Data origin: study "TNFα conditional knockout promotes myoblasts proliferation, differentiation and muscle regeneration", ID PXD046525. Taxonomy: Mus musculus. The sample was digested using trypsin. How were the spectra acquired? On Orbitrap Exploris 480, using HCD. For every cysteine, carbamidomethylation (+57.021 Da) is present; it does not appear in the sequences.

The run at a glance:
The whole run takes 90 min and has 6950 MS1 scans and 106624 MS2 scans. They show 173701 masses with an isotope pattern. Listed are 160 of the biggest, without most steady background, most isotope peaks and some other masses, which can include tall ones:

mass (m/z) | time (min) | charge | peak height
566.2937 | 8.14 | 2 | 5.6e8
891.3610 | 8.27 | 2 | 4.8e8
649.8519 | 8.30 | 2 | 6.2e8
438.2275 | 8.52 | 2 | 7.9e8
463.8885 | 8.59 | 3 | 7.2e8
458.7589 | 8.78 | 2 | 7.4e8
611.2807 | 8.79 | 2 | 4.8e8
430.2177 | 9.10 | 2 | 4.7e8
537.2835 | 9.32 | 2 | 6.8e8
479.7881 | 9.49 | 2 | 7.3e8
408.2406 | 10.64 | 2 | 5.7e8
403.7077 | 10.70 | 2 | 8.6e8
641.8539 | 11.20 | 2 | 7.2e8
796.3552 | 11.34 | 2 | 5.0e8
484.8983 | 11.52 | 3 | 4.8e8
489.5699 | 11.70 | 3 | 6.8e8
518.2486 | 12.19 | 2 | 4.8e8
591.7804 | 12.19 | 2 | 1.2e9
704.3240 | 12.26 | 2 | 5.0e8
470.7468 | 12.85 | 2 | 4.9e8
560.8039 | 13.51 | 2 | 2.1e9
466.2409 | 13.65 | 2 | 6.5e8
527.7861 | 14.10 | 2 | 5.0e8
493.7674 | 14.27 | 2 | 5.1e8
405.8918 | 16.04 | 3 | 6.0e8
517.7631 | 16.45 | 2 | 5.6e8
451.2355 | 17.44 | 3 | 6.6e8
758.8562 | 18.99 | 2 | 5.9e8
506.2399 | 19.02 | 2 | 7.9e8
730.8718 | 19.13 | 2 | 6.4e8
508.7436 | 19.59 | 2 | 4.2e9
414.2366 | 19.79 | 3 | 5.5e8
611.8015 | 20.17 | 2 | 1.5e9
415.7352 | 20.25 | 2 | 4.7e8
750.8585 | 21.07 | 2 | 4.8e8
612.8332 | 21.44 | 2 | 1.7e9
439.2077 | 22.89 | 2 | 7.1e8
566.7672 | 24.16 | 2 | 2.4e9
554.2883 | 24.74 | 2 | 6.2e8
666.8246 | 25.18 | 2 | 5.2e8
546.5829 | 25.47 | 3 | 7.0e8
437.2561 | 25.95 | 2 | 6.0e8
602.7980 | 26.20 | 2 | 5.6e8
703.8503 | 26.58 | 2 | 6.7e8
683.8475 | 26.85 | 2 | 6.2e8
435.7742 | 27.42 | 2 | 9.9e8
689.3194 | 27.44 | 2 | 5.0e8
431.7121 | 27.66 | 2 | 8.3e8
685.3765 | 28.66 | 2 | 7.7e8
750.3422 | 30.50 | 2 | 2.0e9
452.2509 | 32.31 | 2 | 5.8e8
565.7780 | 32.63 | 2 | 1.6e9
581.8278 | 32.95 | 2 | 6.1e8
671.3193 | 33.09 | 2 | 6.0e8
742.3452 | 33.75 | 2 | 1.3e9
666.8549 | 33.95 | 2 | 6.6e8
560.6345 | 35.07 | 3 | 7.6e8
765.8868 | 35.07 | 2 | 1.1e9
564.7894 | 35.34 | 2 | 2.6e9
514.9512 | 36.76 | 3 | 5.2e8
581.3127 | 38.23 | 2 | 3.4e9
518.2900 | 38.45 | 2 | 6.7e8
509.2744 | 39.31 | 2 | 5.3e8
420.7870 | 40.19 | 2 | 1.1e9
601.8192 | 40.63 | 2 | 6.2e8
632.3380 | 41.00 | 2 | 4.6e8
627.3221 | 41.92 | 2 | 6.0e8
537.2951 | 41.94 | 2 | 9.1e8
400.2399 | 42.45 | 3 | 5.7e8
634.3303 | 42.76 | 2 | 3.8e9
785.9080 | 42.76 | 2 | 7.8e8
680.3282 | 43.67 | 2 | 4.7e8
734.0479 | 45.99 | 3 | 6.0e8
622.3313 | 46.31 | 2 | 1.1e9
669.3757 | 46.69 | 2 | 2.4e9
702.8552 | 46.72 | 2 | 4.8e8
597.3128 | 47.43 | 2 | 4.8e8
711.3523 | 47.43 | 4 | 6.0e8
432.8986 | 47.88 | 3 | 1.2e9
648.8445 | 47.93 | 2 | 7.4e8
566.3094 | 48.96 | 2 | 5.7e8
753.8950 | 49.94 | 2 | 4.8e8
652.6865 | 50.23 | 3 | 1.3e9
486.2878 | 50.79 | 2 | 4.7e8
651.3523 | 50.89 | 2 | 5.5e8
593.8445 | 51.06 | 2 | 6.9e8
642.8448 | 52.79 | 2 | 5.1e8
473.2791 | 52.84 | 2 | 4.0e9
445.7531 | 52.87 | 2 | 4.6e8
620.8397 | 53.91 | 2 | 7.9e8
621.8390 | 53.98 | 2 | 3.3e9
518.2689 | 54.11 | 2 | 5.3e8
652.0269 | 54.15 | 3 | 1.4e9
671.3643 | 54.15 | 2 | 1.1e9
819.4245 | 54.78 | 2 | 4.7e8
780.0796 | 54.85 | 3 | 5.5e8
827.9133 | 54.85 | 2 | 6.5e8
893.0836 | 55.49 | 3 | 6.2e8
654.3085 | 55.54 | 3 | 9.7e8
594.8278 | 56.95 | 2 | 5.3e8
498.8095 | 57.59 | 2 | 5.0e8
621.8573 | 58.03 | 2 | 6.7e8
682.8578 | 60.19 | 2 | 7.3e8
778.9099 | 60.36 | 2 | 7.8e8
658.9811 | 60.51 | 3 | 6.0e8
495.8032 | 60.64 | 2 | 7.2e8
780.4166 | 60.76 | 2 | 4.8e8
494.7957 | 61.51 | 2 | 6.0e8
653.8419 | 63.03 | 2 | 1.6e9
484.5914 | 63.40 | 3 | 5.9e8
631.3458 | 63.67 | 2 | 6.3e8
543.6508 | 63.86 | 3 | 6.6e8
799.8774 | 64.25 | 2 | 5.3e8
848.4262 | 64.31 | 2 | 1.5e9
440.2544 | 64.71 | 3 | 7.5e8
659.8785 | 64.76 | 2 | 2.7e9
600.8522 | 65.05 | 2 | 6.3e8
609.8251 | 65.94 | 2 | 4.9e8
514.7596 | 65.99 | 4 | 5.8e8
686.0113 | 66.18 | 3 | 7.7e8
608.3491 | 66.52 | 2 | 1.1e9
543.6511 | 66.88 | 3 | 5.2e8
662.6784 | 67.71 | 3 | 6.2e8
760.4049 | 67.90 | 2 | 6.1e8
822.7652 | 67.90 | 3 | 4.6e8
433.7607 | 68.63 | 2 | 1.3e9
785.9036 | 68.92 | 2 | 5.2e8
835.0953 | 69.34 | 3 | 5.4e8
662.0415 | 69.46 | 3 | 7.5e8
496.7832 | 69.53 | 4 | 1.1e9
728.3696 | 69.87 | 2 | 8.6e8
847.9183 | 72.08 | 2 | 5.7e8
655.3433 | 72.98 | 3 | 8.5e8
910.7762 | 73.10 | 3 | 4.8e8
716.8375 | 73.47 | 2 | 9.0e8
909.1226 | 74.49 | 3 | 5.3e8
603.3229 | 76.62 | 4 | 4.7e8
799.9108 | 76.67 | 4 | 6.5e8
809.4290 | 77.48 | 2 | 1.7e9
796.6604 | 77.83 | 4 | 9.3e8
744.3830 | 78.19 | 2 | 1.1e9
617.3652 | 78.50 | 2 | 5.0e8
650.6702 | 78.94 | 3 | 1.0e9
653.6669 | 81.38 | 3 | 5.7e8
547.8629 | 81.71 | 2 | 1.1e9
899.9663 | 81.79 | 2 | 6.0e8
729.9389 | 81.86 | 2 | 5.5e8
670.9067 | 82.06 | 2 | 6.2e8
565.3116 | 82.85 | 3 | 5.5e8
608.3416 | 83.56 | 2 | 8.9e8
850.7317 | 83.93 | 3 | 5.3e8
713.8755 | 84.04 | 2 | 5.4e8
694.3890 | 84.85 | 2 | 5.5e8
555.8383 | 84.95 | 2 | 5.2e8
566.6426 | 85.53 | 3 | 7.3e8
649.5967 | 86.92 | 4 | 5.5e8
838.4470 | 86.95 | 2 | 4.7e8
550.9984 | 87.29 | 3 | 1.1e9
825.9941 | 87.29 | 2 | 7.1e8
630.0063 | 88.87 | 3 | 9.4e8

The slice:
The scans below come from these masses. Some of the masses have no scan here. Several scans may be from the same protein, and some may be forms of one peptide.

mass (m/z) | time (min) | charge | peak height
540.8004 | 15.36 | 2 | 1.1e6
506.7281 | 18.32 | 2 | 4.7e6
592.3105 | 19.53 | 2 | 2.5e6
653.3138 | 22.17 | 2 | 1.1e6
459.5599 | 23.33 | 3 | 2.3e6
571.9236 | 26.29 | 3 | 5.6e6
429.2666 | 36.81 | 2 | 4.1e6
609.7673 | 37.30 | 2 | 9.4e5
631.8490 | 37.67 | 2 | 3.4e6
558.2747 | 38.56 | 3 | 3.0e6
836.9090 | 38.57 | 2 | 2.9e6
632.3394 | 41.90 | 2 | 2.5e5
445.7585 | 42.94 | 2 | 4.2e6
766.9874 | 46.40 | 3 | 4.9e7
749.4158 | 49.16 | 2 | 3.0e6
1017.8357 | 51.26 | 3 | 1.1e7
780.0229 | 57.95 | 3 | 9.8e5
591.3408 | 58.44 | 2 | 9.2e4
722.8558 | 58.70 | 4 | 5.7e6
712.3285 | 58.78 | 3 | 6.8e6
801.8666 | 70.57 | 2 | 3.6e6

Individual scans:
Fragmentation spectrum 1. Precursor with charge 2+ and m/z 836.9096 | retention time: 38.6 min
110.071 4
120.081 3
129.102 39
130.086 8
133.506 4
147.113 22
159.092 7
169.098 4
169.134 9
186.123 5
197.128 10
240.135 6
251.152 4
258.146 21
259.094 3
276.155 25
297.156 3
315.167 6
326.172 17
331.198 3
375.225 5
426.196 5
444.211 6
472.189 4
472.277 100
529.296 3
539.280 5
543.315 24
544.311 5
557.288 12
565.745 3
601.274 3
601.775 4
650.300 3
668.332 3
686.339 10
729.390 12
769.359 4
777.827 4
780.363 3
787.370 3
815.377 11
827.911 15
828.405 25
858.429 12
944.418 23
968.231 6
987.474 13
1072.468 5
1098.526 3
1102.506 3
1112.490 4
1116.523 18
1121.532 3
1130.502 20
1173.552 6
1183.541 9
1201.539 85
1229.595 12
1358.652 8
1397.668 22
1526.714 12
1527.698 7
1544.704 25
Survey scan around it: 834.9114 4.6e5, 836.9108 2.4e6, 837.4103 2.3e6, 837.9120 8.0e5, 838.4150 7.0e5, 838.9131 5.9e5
Assignments: 129.10 y1-H2O | 130.09 y1-NH3 | 147.11 y1 | 159.09 immonium W | 169.10 b2-NH3 | 169.13 int(PV-CO) | 186.12 b2 | 197.13 int(PV) | 258.15 y2-H2O | 259.09 int(EE) | 276.16 y2 | 297.16 b3-H2O | 315.17 b3 | 326.17 int(PVE) | 375.23 y3 | 426.20 b4-H2O | 444.21 b4 | 472.28 y4 | 529.30 a5 | 539.28 b5-H2O | 543.32 y5 | 557.29 b5 | 565.75 b9 2+ | 601.27 b10 2+ | 601.78 b10 2+ isotope | 668.33 b6-H2O | 686.34 b6 | 729.39 y6 | 815.38 b7 | 827.91 p-H2O 2+ | 828.41 p-NH3 2+ | 858.43 y7 | 944.42 b8 | 987.47 y8 | 1098.53 y9-H2O | 1102.51 a9 | 1112.49 b9-H2O | 1116.52 y9 | 1130.50 b9 | 1183.54 b10-H2O | 1201.54 b10 | 1229.60 y10 | 1358.65 y11 | 1397.67 b12 | 1526.71 b13 | 1527.70 y13-NH3 | 1544.70 y13
Putative IDs:
- KGEELEEEWAPVEK (0.99)

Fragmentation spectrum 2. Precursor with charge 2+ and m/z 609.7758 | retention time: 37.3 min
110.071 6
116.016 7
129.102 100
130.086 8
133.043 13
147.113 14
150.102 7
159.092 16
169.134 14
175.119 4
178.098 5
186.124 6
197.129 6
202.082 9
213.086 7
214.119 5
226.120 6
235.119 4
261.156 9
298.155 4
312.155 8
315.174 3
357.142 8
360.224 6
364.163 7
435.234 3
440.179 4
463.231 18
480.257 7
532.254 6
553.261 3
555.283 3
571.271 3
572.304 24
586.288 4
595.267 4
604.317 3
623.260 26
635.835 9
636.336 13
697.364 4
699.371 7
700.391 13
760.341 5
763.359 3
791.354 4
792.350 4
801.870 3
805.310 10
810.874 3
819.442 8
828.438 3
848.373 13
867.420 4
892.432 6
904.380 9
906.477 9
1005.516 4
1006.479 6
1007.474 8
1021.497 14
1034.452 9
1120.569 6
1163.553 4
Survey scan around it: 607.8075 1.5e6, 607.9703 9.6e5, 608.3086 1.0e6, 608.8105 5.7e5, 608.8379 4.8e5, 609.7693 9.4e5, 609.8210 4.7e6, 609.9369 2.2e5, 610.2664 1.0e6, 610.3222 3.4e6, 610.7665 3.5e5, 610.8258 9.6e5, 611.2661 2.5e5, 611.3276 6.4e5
Assignments: 133.04 immonium C(cam) | 175.12 y1 | 202.08 b2 | 805.31 y5 | 904.38 y6
Putative IDs:
- SNIVYCCFR (0.90)

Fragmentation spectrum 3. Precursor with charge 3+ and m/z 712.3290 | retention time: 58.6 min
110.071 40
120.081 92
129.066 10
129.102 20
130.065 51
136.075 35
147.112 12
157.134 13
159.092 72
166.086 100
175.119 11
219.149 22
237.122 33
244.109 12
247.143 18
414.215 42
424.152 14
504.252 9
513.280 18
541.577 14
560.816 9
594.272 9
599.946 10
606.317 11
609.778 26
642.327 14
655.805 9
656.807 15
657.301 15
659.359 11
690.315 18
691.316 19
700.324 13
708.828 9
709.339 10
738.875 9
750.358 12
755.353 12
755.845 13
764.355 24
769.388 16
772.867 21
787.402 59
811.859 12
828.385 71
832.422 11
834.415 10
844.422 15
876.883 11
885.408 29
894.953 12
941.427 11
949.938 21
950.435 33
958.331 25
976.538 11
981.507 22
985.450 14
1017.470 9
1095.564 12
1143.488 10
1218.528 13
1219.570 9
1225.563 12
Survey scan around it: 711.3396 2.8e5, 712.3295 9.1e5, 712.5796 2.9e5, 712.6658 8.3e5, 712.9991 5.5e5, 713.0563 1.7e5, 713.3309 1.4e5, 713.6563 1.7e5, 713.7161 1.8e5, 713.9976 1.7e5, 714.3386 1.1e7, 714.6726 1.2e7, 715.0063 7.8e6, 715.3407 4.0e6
Assignments: 110.07 immonium H | 120.08 immonium F | 129.07 int(GA) | 136.08 immonium Y | 159.09 immonium W | 166.09 y1 | 237.12 y2 | 244.11 int(WG) | 414.22 b3 | 513.28 b4 | 642.33 b5 | 656.81 b12 2+ | 690.32 y12 2+ | 691.32 b13-H2O 2+ | 700.32 b13 2+ | 755.35 b14-H2O 2+ | 755.85 b14-NH3 2+ | 764.36 b14 2+ | 811.86 y15 2+ | 828.39 b15 2+ | 941.43 b17-NH3 2+ | 949.94 b17 2+ | 950.44 b17 2+ isotope | 985.45 b18 2+ | 1017.47 b9 | 1225.56 b11
Putative IDs:
- YLHVEGGNFHASSQQWGAF (0.99)

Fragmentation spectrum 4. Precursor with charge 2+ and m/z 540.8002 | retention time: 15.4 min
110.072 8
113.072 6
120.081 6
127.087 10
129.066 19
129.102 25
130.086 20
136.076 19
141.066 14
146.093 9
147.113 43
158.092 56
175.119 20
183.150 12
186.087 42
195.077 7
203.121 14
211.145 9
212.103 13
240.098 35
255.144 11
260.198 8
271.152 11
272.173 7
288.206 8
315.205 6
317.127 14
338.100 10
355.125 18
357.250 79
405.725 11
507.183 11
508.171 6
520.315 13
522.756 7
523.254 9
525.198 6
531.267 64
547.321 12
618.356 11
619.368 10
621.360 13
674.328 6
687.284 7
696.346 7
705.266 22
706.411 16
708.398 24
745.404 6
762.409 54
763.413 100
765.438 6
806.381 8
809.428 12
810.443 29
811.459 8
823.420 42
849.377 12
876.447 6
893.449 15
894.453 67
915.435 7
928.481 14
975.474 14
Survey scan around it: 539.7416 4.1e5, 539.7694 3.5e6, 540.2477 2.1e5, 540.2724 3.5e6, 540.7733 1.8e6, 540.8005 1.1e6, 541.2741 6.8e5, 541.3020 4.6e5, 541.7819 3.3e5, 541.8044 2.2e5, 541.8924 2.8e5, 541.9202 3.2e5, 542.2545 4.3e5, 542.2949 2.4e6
Assignments: 158.09 y1-NH3 | 175.12 y1 | 255.14 y2-NH3 | 271.15 b3 | 272.17 y2 | 405.73 y8 2+ | 696.35 b8 | 809.43 b9 | 810.44 y8
Putative IDs:
- GGRPGDGVLPR (0.90)
Another precursor seems to contribute: NAMGSASATIR/2 at m/z 539.77, with 186.09 b2 | 288.21 y2 | 317.13 b3 | 547.32 y5 | 618.36 y6 | 762.41 y8 | 893.45 y9

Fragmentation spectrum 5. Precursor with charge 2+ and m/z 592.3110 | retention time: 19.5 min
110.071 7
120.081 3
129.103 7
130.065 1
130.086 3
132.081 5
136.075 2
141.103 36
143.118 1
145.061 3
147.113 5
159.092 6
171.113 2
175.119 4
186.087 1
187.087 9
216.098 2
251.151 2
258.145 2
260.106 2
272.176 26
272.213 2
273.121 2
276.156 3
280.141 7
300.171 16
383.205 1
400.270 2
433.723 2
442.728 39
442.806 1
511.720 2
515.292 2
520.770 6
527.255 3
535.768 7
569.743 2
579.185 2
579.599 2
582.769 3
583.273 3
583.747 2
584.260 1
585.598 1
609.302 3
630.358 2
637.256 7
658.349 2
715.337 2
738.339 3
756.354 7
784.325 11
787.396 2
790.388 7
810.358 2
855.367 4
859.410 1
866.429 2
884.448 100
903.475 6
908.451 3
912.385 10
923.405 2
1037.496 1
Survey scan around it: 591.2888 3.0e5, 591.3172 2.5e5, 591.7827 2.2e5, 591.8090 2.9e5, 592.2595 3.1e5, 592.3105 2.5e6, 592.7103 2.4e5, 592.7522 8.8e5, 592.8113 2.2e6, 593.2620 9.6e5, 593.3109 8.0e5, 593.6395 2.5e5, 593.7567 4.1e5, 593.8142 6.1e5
Assignments: 129.10 y1-H2O | 130.09 y1-NH3 | 147.11 y1 | 159.09 immonium W | 258.15 y2-H2O | 272.18 a2 | 276.16 y2 | 300.17 b2 | 383.21 int(PER) | 433.72 y7-H2O 2+ | 442.73 y7 2+ | 527.26 y8-NH3 2+ | 535.77 y8 2+ | 609.30 int(PERPE) | 658.35 y5 | 738.34 int(PERPEE) | 787.40 y6 | 884.45 y7
Putative IDs:
- LWPERPEEK (0.99)
Another precursor seems to contribute: AAHLCAEAALR/2 at m/z 591.81, with 175.12 y1 | 280.14 b3 | 630.36 y6 | 790.39 y7 | 903.48 y8

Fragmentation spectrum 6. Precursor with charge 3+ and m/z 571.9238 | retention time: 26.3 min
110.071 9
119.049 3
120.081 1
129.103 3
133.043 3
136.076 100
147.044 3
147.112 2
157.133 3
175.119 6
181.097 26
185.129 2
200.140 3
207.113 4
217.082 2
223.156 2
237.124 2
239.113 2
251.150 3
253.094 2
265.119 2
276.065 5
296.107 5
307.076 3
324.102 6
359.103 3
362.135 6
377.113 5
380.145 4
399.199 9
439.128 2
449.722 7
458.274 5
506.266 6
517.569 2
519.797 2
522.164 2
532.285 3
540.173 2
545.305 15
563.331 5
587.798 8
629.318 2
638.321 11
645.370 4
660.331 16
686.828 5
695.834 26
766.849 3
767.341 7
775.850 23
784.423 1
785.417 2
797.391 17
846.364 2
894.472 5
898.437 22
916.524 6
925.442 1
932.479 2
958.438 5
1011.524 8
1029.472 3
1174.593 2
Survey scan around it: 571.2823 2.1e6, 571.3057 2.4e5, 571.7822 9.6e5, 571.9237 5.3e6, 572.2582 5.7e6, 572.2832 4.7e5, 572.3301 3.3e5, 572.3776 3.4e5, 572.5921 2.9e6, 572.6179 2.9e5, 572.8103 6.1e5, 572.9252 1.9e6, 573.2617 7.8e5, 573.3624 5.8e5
Assignments: 110.07 immonium H | 133.04 immonium C(cam) | 136.08 immonium Y | 175.12 y1 | 217.08 int(DT) | 237.12 int(TY-CO) | 239.11 int(TH) | 253.09 int(HD) | 265.12 int(TY) | 276.07 int(CD) | 296.11 a2 | 324.10 b2 | 359.10 int(CDT-H2O) | 362.14 int(DTY-H2O) | 377.11 int(CDT) | 380.15 int(DTY) | 399.20 y7 2+ | 439.13 b3 | 449.72 y8 2+ | 458.27 y4 | 506.27 y9 2+ | 517.57 y13 3+ | 522.16 b4-H2O | 540.17 b4 | 545.31 y5 | 587.80 y10 2+ | 629.32 y11-H2O 2+ | 638.32 y11 2+ | 660.33 y6 | 686.83 y12-H2O 2+ | 695.83 y12 2+ | 766.85 y13-H2O 2+ | 767.34 y13-NH3 2+ | 775.85 y13 2+ | 797.39 y7 | 898.44 y8 | 1011.52 y9 | 1174.59 y10
Putative IDs:
- YCDTYLTHDSPSVR (0.99)

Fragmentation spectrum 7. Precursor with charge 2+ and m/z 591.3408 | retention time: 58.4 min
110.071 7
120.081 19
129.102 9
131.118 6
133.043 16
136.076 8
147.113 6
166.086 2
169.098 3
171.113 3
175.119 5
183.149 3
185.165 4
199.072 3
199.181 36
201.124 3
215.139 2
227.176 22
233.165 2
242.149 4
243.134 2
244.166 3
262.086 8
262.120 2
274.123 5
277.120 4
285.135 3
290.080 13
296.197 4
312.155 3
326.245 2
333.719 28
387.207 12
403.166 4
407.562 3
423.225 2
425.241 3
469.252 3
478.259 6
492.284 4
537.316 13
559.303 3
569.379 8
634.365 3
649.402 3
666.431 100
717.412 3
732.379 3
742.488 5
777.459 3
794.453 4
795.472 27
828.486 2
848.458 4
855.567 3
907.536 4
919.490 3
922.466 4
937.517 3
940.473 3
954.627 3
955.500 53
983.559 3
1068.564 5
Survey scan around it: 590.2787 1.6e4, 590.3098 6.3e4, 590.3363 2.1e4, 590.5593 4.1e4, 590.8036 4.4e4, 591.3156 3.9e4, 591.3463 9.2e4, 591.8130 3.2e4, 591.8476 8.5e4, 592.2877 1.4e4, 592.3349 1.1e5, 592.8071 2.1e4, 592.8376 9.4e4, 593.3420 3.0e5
Assignments: 133.04 immonium C(cam) | 175.12 y1 | 199.18 a2 | 227.18 b2 | 262.09 int(CE-CO) | 274.12 int(LC) | 290.08 int(CE) | 333.72 y6 2+ | 387.21 b3 | 403.17 int(LCE) | 469.25 y8-H2O 2+ | 478.26 y8 2+ | 569.38 y5 | 649.40 y6-NH3 | 666.43 y6 | 777.46 y7-H2O | 795.47 y7 | 955.50 y8
Putative IDs:
- ILCEPPLALR (0.99)

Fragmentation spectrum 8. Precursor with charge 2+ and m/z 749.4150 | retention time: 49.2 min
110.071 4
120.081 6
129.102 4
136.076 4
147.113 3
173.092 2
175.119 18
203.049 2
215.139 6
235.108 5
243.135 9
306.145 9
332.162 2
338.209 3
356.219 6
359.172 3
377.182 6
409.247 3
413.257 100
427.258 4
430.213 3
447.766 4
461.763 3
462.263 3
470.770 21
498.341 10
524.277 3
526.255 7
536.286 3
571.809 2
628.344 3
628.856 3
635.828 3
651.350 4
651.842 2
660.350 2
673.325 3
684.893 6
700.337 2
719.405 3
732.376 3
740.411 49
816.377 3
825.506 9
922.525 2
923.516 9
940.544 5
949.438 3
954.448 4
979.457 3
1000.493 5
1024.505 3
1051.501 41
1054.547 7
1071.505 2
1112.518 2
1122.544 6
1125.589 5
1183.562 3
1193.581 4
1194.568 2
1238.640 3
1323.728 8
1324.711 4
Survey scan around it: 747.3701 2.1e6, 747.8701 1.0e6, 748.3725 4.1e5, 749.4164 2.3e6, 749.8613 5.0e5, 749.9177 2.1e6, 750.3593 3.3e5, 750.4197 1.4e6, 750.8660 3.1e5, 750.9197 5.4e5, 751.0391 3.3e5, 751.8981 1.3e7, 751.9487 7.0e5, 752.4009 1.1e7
Assignments: 175.12 y1 | 215.14 a2 | 243.14 b2 | 338.21 b3-H2O | 356.22 b3 | 409.25 b4-H2O | 413.26 y7 2+ | 427.26 b4 | 470.77 y8 2+ | 498.34 y4 | 536.29 y9 2+ | 571.81 y10 2+ | 673.33 b6 | 684.89 y12 2+ | 740.41 p-H2O 2+ | 825.51 y7 | 923.52 y8-NH3 | 1000.49 b9 | 1054.55 y9-NH3 | 1125.59 y10-NH3
Putative IDs:
- EILAMN(+0.98)GNRPILR (0.99)

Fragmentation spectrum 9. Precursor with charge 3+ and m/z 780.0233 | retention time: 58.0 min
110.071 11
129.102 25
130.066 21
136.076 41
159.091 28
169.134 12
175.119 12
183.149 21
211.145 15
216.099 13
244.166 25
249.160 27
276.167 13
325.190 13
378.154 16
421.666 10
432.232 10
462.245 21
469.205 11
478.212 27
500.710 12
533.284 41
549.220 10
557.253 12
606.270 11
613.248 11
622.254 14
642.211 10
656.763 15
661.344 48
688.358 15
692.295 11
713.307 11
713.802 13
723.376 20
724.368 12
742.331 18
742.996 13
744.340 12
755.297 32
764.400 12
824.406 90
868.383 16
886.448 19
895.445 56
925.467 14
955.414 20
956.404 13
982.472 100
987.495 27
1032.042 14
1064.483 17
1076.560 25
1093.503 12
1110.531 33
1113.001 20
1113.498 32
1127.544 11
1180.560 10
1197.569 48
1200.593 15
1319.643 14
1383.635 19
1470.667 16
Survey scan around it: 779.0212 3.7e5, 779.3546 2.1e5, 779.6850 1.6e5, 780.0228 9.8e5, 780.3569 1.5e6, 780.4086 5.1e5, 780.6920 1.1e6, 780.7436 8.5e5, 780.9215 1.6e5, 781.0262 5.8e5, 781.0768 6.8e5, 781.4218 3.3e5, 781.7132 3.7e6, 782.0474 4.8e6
Assignments: 110.07 immonium H | 136.08 immonium Y | 159.09 immonium W | 175.12 y1 | 183.15 a2 | 211.15 b2 | 216.10 int(SQ) | 276.17 y2 | 378.15 b6 2+ | 462.25 y3 | 469.21 b8-H2O 2+ | 478.21 b8 2+ | 533.28 y4 | 642.21 int(PCCSH) | 661.34 y5 | 713.31 b12-H2O 2+ | 713.80 b12-NH3 2+ | 742.33 y18 3+ | 755.30 b6 | 824.41 y6 | 868.38 b7 | 895.45 y7 | 955.41 b8 | 982.47 y8 | 1093.50 y9-NH3 | 1110.53 y9 | 1197.57 y10 | 1383.64 y11 | 1470.67 y12
Putative IDs:
- LPCCSHLSWSQSAYQAWTR (0.99)

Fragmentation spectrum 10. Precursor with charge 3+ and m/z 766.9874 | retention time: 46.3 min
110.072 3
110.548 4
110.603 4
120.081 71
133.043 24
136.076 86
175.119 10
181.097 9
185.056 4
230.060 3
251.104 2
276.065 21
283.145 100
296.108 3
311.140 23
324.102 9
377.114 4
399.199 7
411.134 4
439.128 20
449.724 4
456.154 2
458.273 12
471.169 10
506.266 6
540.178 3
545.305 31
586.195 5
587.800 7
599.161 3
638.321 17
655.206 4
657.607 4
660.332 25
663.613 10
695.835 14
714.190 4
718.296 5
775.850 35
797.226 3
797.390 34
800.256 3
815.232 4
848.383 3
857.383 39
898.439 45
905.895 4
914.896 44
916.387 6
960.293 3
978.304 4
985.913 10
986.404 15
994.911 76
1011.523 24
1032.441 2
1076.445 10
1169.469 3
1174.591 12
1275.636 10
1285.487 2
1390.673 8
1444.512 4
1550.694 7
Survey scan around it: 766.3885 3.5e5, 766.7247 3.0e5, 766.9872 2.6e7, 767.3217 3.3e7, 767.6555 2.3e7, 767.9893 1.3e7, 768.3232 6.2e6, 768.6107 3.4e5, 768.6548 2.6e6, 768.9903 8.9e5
Relative to scan 6, the neutral mass is about 585.19 Da heavier. Recurring here: that scan's y8 2+, y9, y9 2+, y10, y10 2+, y11 2+, y12 2+ and y13 2+.
Assignments: 110.07 immonium H | 120.08 immonium F | 133.04 immonium C(cam) | 136.08 immonium Y | 175.12 y1 | 276.07 int(CD) | 283.15 a2 | 296.11 int(YC-CO) | 311.14 b2 | 324.10 int(YC) | 377.11 int(CDT) | 399.20 y7 2+ | 439.13 int(YCD) | 449.72 y8 2+ | 458.27 y4 | 471.17 b3 | 506.27 y9 2+ | 540.18 int(YCDT) | 545.31 y5 | 586.20 b4 | 587.80 y10 2+ | 599.16 int(CDYC) | 638.32 y11 2+ | 660.33 y6 | 663.61 y16 3+ | 695.84 y12 2+ | 775.85 y13 2+ | 797.39 y7 | 848.38 y14-H2O 2+ | 857.38 y14 2+ | 898.44 y8 | 905.90 y15-H2O 2+ | 914.90 y15 2+ | 985.91 y16-H2O 2+ | 986.40 y16-NH3 2+ | 994.91 y16 2+ | 1011.52 y9 | 1076.45 y17 2+ | 1174.59 y10 | 1275.64 y11 | 1390.67 y12 | 1550.69 y13
Putative IDs:
- FYCDYCDTYLTHDSPSVR (0.99)

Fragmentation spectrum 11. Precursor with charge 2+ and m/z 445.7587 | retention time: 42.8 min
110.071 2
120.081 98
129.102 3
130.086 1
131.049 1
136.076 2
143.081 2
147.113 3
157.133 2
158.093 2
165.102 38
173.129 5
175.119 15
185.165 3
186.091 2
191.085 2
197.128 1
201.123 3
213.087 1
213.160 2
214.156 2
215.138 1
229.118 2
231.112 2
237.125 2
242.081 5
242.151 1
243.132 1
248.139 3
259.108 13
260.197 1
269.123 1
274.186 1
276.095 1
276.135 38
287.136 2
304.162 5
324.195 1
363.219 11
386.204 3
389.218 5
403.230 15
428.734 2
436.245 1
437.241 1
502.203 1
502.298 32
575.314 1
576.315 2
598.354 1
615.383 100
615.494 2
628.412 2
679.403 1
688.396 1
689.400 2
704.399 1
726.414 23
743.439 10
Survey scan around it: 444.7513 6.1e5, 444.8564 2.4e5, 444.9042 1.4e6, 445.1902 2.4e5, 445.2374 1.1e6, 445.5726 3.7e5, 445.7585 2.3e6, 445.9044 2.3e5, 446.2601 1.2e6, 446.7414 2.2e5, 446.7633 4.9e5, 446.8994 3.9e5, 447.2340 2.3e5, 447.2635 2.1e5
Assignments: 120.08 immonium F | 158.09 y1-NH3 | 175.12 y1 | 185.17 int(LV-CO) | 201.12 int(VE-CO) | 213.16 int(LV) | 214.16 int(QL-CO) | 229.12 int(VE) | 242.15 int(QL) | 248.14 a2 | 259.11 b2-NH3 | 276.14 b2 | 287.14 y2-NH3 | 304.16 y2 | 363.22 y6-H2O 2+ | 386.20 y3-NH3 | 389.22 b3 | 403.23 y3 | 437.24 p-NH3 2+ | 502.30 y4 | 598.35 y5-NH3 | 615.38 y5 | 726.41 y6-NH3 | 743.44 y6
Putative IDs:
- FQLVVER (0.99)

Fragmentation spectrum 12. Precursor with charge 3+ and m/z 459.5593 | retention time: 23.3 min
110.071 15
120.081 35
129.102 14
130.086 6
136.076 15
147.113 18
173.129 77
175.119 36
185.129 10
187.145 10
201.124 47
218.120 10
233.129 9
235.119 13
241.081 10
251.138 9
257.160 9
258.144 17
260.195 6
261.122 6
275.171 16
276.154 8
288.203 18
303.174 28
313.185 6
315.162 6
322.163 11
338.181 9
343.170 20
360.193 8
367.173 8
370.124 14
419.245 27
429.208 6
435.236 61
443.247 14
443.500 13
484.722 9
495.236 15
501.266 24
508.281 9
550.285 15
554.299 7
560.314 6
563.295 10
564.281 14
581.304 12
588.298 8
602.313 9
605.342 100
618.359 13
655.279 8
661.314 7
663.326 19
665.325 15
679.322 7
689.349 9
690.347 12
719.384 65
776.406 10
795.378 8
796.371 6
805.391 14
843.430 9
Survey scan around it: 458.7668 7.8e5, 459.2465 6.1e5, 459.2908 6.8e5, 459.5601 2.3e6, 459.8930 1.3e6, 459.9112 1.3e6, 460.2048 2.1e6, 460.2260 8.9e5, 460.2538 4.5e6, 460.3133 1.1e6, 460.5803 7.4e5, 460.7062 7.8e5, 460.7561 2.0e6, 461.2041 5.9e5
Assignments: 110.07 immonium H | 136.08 immonium Y | 175.12 y1 | 218.12 y3 2+ | 338.18 y2 | 367.17 b4 | 435.24 y3 | 563.30 b6-H2O | 564.28 y4 | 581.30 b6 | 665.33 y5 | 795.38 b8-H2O | 796.37 y6
Putative IDs:
- ASAHLTMTEPYR (0.99)

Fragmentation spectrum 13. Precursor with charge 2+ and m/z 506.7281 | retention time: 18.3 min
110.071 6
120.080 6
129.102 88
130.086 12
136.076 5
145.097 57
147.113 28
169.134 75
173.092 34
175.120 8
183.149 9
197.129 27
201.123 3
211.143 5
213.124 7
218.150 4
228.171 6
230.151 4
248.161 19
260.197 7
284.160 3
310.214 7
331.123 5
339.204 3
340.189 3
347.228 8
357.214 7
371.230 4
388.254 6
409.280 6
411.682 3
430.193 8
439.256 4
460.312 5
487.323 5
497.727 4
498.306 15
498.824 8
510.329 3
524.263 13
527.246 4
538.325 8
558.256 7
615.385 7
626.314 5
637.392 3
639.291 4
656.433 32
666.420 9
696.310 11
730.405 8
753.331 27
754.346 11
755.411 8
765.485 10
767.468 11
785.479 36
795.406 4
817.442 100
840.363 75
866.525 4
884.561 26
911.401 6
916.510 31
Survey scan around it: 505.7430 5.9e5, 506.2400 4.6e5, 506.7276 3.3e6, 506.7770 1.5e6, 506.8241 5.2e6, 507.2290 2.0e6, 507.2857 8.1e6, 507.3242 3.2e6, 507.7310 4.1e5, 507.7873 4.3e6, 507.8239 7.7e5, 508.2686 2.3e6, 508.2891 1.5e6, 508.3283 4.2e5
Assignments: 136.08 immonium Y | 145.10 a2 | 173.09 b2 | 175.12 y1 | 411.68 y7-H2O 2+ | 497.73 p-H2O 2+ | 524.26 y3 | 639.29 y4 | 696.31 y5 | 753.33 y6 | 840.36 y7 | 911.40 y8
Putative IDs:
- TASGGDYWR (0.99)
Another precursor seems to contribute: KVEPVLVTK/2 at m/z 506.82, with 147.11 y1 | 228.17 b2 | 248.16 y2 | 347.23 y3 | 357.21 b3 | 460.31 y4 | 656.43 y6 | 666.42 b6 | 765.49 b7 | 785.48 y7

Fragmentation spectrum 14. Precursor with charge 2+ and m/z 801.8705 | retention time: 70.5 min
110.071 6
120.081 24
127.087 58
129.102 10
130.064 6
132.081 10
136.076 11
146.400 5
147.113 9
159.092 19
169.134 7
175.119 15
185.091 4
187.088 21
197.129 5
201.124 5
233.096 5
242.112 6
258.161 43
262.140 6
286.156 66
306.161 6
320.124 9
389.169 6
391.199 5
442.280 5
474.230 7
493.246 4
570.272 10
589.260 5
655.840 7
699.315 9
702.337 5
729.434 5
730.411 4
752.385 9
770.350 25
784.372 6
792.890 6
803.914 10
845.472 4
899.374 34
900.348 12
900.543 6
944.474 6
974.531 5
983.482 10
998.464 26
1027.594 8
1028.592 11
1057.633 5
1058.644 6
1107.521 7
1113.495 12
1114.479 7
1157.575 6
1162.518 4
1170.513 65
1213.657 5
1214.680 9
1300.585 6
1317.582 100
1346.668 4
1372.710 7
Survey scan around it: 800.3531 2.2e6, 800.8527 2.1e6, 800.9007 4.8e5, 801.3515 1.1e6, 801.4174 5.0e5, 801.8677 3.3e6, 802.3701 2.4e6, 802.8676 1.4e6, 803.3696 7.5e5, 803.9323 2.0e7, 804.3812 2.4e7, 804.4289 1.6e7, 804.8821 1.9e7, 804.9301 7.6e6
Assignments: 120.08 immonium F | 136.08 immonium Y | 159.09 immonium W | 175.12 y1 | 233.10 int(TM) | 258.16 a2 | 286.16 b2 | 320.12 int(FGD) | 570.27 y4 | 699.32 y5 | 770.35 y6 | 998.46 y8 | 1113.50 y9 | 1170.51 y10 | 1317.58 y11
Putative IDs:
- VWFGDVEAETMYR (0.99)

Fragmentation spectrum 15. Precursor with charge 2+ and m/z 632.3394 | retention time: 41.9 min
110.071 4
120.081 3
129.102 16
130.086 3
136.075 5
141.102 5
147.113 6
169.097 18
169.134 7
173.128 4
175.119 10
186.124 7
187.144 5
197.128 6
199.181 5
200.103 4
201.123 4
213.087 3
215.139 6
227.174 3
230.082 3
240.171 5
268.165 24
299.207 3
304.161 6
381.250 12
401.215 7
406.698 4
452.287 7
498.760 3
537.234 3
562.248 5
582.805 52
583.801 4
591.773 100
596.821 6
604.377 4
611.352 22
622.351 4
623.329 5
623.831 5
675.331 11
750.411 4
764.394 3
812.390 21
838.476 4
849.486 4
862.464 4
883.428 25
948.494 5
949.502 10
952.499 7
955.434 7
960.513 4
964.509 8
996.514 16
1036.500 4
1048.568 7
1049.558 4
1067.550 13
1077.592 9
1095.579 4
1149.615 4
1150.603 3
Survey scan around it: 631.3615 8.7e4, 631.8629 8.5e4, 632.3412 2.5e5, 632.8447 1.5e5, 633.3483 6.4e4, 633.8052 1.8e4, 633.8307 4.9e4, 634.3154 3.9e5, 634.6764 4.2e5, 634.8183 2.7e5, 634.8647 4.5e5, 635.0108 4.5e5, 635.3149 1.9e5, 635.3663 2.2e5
Assignments: 169.13 a2 | 175.12 y1 | 197.13 b2 | 304.16 y2 | 401.22 y3 | 582.81 y10 2+ | 611.35 y5 | 623.33 p-H2O 2+ | 623.83 p-NH3 2+ | 838.48 y7 | 960.51 b9 | 1067.55 y9
Putative IDs:
- VPNN(+0.98)NLPIPER (0.60)
- VPN(+0.98)NNLPIPER (0.35)
The doubt is over which residue is modified.

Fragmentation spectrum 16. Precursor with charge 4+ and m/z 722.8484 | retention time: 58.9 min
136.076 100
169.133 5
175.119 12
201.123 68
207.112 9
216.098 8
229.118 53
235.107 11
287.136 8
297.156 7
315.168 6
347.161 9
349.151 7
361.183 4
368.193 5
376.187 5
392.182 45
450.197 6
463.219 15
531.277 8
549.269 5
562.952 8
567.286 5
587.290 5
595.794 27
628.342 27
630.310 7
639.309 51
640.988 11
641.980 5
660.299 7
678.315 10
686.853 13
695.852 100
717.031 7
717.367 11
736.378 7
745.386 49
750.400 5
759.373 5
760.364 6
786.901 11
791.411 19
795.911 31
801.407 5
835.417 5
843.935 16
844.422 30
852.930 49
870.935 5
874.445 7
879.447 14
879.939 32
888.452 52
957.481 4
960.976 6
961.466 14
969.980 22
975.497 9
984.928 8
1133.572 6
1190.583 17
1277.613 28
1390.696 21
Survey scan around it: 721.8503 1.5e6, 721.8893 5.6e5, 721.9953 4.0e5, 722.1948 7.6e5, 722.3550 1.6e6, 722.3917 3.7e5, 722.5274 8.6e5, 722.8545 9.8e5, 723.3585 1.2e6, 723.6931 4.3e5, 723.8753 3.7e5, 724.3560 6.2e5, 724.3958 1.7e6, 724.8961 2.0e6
Assignments: none made
Putative IDs: no peptide assigned

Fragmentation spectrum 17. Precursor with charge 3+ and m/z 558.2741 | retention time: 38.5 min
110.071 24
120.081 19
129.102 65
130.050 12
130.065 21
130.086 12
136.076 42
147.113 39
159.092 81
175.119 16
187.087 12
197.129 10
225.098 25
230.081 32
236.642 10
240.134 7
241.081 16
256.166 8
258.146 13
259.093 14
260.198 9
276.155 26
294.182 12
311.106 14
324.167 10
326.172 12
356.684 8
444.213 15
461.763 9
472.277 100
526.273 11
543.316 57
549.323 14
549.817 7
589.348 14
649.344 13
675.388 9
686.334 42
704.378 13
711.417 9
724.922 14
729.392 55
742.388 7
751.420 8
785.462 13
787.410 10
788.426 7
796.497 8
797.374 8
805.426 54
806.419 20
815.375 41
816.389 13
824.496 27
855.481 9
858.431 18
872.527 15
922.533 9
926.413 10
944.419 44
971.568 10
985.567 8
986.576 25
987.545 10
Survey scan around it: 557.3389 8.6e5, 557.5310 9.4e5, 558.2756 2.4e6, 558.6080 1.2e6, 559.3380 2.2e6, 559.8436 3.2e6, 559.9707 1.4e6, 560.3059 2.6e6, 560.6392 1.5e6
The same neutral mass as scan 1, at another charge and at about the same time. Shared peaks include that scan's b7, b8, y1, y2, y4, y5, y6 and y7.
Assignments: 129.10 y1-H2O | 130.09 y1-NH3 | 147.11 y1 | 159.09 immonium W | 197.13 int(PV) | 236.64 y4 2+ | 241.08 int(EE-H2O) | 258.15 y2-H2O | 259.09 int(EE) | 276.16 y2 | 326.17 int(PVE) | 356.68 y6-NH3 2+ | 444.21 b4 | 472.28 y4 | 543.32 y5 | 686.33 b6 | 729.39 y6 | 797.37 b7-H2O | 815.38 b7 | 858.43 y7 | 926.41 b8-H2O | 944.42 b8
Putative IDs:
- KGEELEEEWAPVEK (0.99)

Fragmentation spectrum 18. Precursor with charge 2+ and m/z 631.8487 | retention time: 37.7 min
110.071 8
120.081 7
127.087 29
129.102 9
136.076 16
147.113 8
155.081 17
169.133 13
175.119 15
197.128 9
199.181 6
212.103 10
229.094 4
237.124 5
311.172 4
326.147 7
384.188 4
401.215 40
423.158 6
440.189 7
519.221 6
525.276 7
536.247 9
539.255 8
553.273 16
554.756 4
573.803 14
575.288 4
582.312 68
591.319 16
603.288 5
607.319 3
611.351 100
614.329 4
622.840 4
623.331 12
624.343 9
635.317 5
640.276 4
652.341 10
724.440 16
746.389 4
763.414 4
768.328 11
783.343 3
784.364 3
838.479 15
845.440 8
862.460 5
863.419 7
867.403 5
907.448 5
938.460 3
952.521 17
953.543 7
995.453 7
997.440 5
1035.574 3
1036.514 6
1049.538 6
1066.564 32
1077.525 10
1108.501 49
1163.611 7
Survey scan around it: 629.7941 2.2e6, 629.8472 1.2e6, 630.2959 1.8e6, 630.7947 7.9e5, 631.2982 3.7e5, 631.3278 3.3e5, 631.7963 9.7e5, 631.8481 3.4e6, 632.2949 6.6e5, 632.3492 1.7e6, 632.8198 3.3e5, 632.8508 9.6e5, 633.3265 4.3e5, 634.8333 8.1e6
Assignments: 169.13 a2 | 175.12 y1 | 197.13 b2 | 212.10 int(PN) | 229.09 int(NN) | 311.17 b3 | 326.15 int(PNN) | 384.19 y3-NH3 | 401.22 y3 | 440.19 int(PNNN) | 525.28 y9-NH3 2+ | 539.26 b5 | 553.27 int(PNNNL) | 573.80 y10-NH3 2+ | 582.31 y10 2+ | 611.35 y5 | 622.84 p-H2O 2+ | 623.33 p-NH3 2+ | 624.34 a6 | 635.32 b6-NH3 | 652.34 b6 | 724.44 y6 | 838.48 y7 | 952.52 y8 | 1049.54 y9-NH3 | 1066.56 y9 | 1163.61 y10
Putative IDs:
- VPNNNLPIPER (0.99)

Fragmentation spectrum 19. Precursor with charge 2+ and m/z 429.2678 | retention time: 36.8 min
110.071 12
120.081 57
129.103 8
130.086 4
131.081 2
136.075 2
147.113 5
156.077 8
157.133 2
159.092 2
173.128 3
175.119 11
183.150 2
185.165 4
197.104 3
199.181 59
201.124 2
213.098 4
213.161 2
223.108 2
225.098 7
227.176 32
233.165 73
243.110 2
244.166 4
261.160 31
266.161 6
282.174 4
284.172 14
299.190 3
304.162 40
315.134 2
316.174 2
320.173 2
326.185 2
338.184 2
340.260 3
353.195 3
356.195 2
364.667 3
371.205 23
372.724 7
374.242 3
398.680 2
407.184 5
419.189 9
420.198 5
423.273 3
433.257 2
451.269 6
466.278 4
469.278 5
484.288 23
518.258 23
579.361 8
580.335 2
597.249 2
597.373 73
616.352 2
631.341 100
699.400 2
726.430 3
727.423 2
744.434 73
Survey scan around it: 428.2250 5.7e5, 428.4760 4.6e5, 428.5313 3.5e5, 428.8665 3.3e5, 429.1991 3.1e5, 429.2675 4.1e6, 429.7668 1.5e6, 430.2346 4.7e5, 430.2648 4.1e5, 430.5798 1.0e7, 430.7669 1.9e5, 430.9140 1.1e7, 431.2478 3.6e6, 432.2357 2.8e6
Assignments: 110.07 immonium H | 120.08 immonium F | 129.10 y1-H2O | 130.09 y1-NH3 | 147.11 y1 | 173.13 int(LS-CO) | 197.10 int(SH-CO) | 199.18 int(LL-CO) | 201.12 int(LS) | 225.10 int(SH) | 227.18 int(LL) | 233.17 a2 | 261.16 b2 | 266.16 y2-H2O | 284.17 y2 | 299.19 y5 2+ | 320.17 int(LSH-H2O) | 338.18 int(LSH) | 353.20 y3-H2O | 371.21 y3 | 372.72 y6 2+ | 374.24 b3 | 451.27 int(LLSH) | 466.28 y4-H2O | 484.29 y4 | 579.36 y5-H2O | 597.37 y5 | 726.43 y6-H2O | 744.43 y6
Putative IDs:
- LFLLSHK (0.99)

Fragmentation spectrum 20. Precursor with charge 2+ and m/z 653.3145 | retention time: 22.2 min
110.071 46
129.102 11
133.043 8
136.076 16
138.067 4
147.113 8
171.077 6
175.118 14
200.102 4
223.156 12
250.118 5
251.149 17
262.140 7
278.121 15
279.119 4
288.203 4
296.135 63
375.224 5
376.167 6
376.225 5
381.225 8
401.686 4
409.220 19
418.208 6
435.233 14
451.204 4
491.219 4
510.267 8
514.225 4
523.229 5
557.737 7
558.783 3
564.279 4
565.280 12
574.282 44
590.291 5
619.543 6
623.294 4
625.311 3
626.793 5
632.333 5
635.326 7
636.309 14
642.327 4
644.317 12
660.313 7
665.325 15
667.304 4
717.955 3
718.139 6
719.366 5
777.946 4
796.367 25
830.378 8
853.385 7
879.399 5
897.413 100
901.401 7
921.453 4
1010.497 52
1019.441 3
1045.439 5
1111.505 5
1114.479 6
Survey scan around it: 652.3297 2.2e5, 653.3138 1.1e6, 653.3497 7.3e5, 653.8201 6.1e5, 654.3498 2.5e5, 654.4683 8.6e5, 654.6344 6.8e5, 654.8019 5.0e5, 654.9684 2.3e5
Compared with scan 12, this peptide measures about 71.04 Da lighter. The peaks in common include that scan's y1, y3, y4, y5 and y6. Shifted by that mass: scan 12's b4 to 296.14 (b3 here), b6 to 510.27 (b5 here).
Assignments: 110.07 immonium H | 136.08 immonium Y | 175.12 y1 | 223.16 int(HL-CO) | 251.15 int(HL) | 278.12 b3-H2O | 296.14 b3 | 381.23 a4 | 409.22 b4 | 418.21 y3-NH3 | 435.23 y3 | 510.27 b5 | 564.28 y4 | 565.28 y9-H2O 2+ | 574.28 y9 2+ | 623.29 b6-H2O | 644.32 p-H2O 2+ | 665.33 y5 | 796.37 y6 | 853.39 b8-H2O | 879.40 y7-H2O | 897.41 y7 | 1010.50 y8
Putative IDs:
- SAHLTMTEPYR (0.99)

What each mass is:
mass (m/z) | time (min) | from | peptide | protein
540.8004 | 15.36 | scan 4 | GGRPGDGVLPR | Ctc1
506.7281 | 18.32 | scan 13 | TASGGDYWR | Aebp1
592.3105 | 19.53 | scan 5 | LWPERPEEK | Aebp1
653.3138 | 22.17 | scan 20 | SAHLTMTEPYR | Aebp1
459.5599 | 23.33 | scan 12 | ASAHLTMTEPYR | Aebp1
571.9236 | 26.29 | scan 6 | YCDTYLTHDSPSVR | Snrpc
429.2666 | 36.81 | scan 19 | LFLLSHK | Ctc1
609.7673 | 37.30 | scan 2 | SNIVYCCFR | Ctc1
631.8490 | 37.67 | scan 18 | VPNNNLPIPER | Aebp1
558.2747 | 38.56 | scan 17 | KGEELEEEWAPVEK | Aebp1
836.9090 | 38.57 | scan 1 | KGEELEEEWAPVEK | Aebp1
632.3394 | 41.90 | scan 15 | VPNN(+0.98)NLPIPER (site uncertain) | Aebp1
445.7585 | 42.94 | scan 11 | FQLVVER | Ctc1
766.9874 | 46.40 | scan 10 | FYCDYCDTYLTHDSPSVR | Snrpc
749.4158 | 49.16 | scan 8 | EILAMN(+0.98)GNRPILR | Aebp1
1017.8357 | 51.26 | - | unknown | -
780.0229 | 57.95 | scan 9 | LPCCSHLSWSQSAYQAWTR | Ctc1
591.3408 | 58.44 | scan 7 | ILCEPPLALR | Ctc1
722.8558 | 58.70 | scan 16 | unknown | -
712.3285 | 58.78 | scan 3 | YLHVEGGNFHASSQQWGAF | Rbpj
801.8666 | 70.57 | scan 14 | VWFGDVEAETMYR | Rbpj (or a close relative)

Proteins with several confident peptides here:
- Scans 1, 5, 8, 12, 13, 15, 17, 18 and 20: 7 peptides of Adipocyte enhancer-binding protein 1 (Aebp1, Q640N1). These scans cover residues 262-270, 360-373, 713-723, 811-822, 927-935 and 983-995 of its 1128 residues.
- Scans 2, 4, 7, 9, 11 and 19: 6 peptides of CST complex subunit CTC1 (Ctc1, Q5SUQ9). These scans cover residues 79-108, 655-661, 727-733, 901-910 and 974-982 of its 1212 residues.
- Scans 3 and 14: 2 peptides of Recombining binding protein suppressor of hairless (Rbpj, P31266). These scans cover residues 228-246 and 410-422 of its 526 residues. 1 of the peptides could also come from a close relative.
- Scans 6 and 10: 2 peptides of U1 small nuclear ribonucleoprotein C (Snrpc, Q62241). These scans cover residues 4-21 of its 159 residues.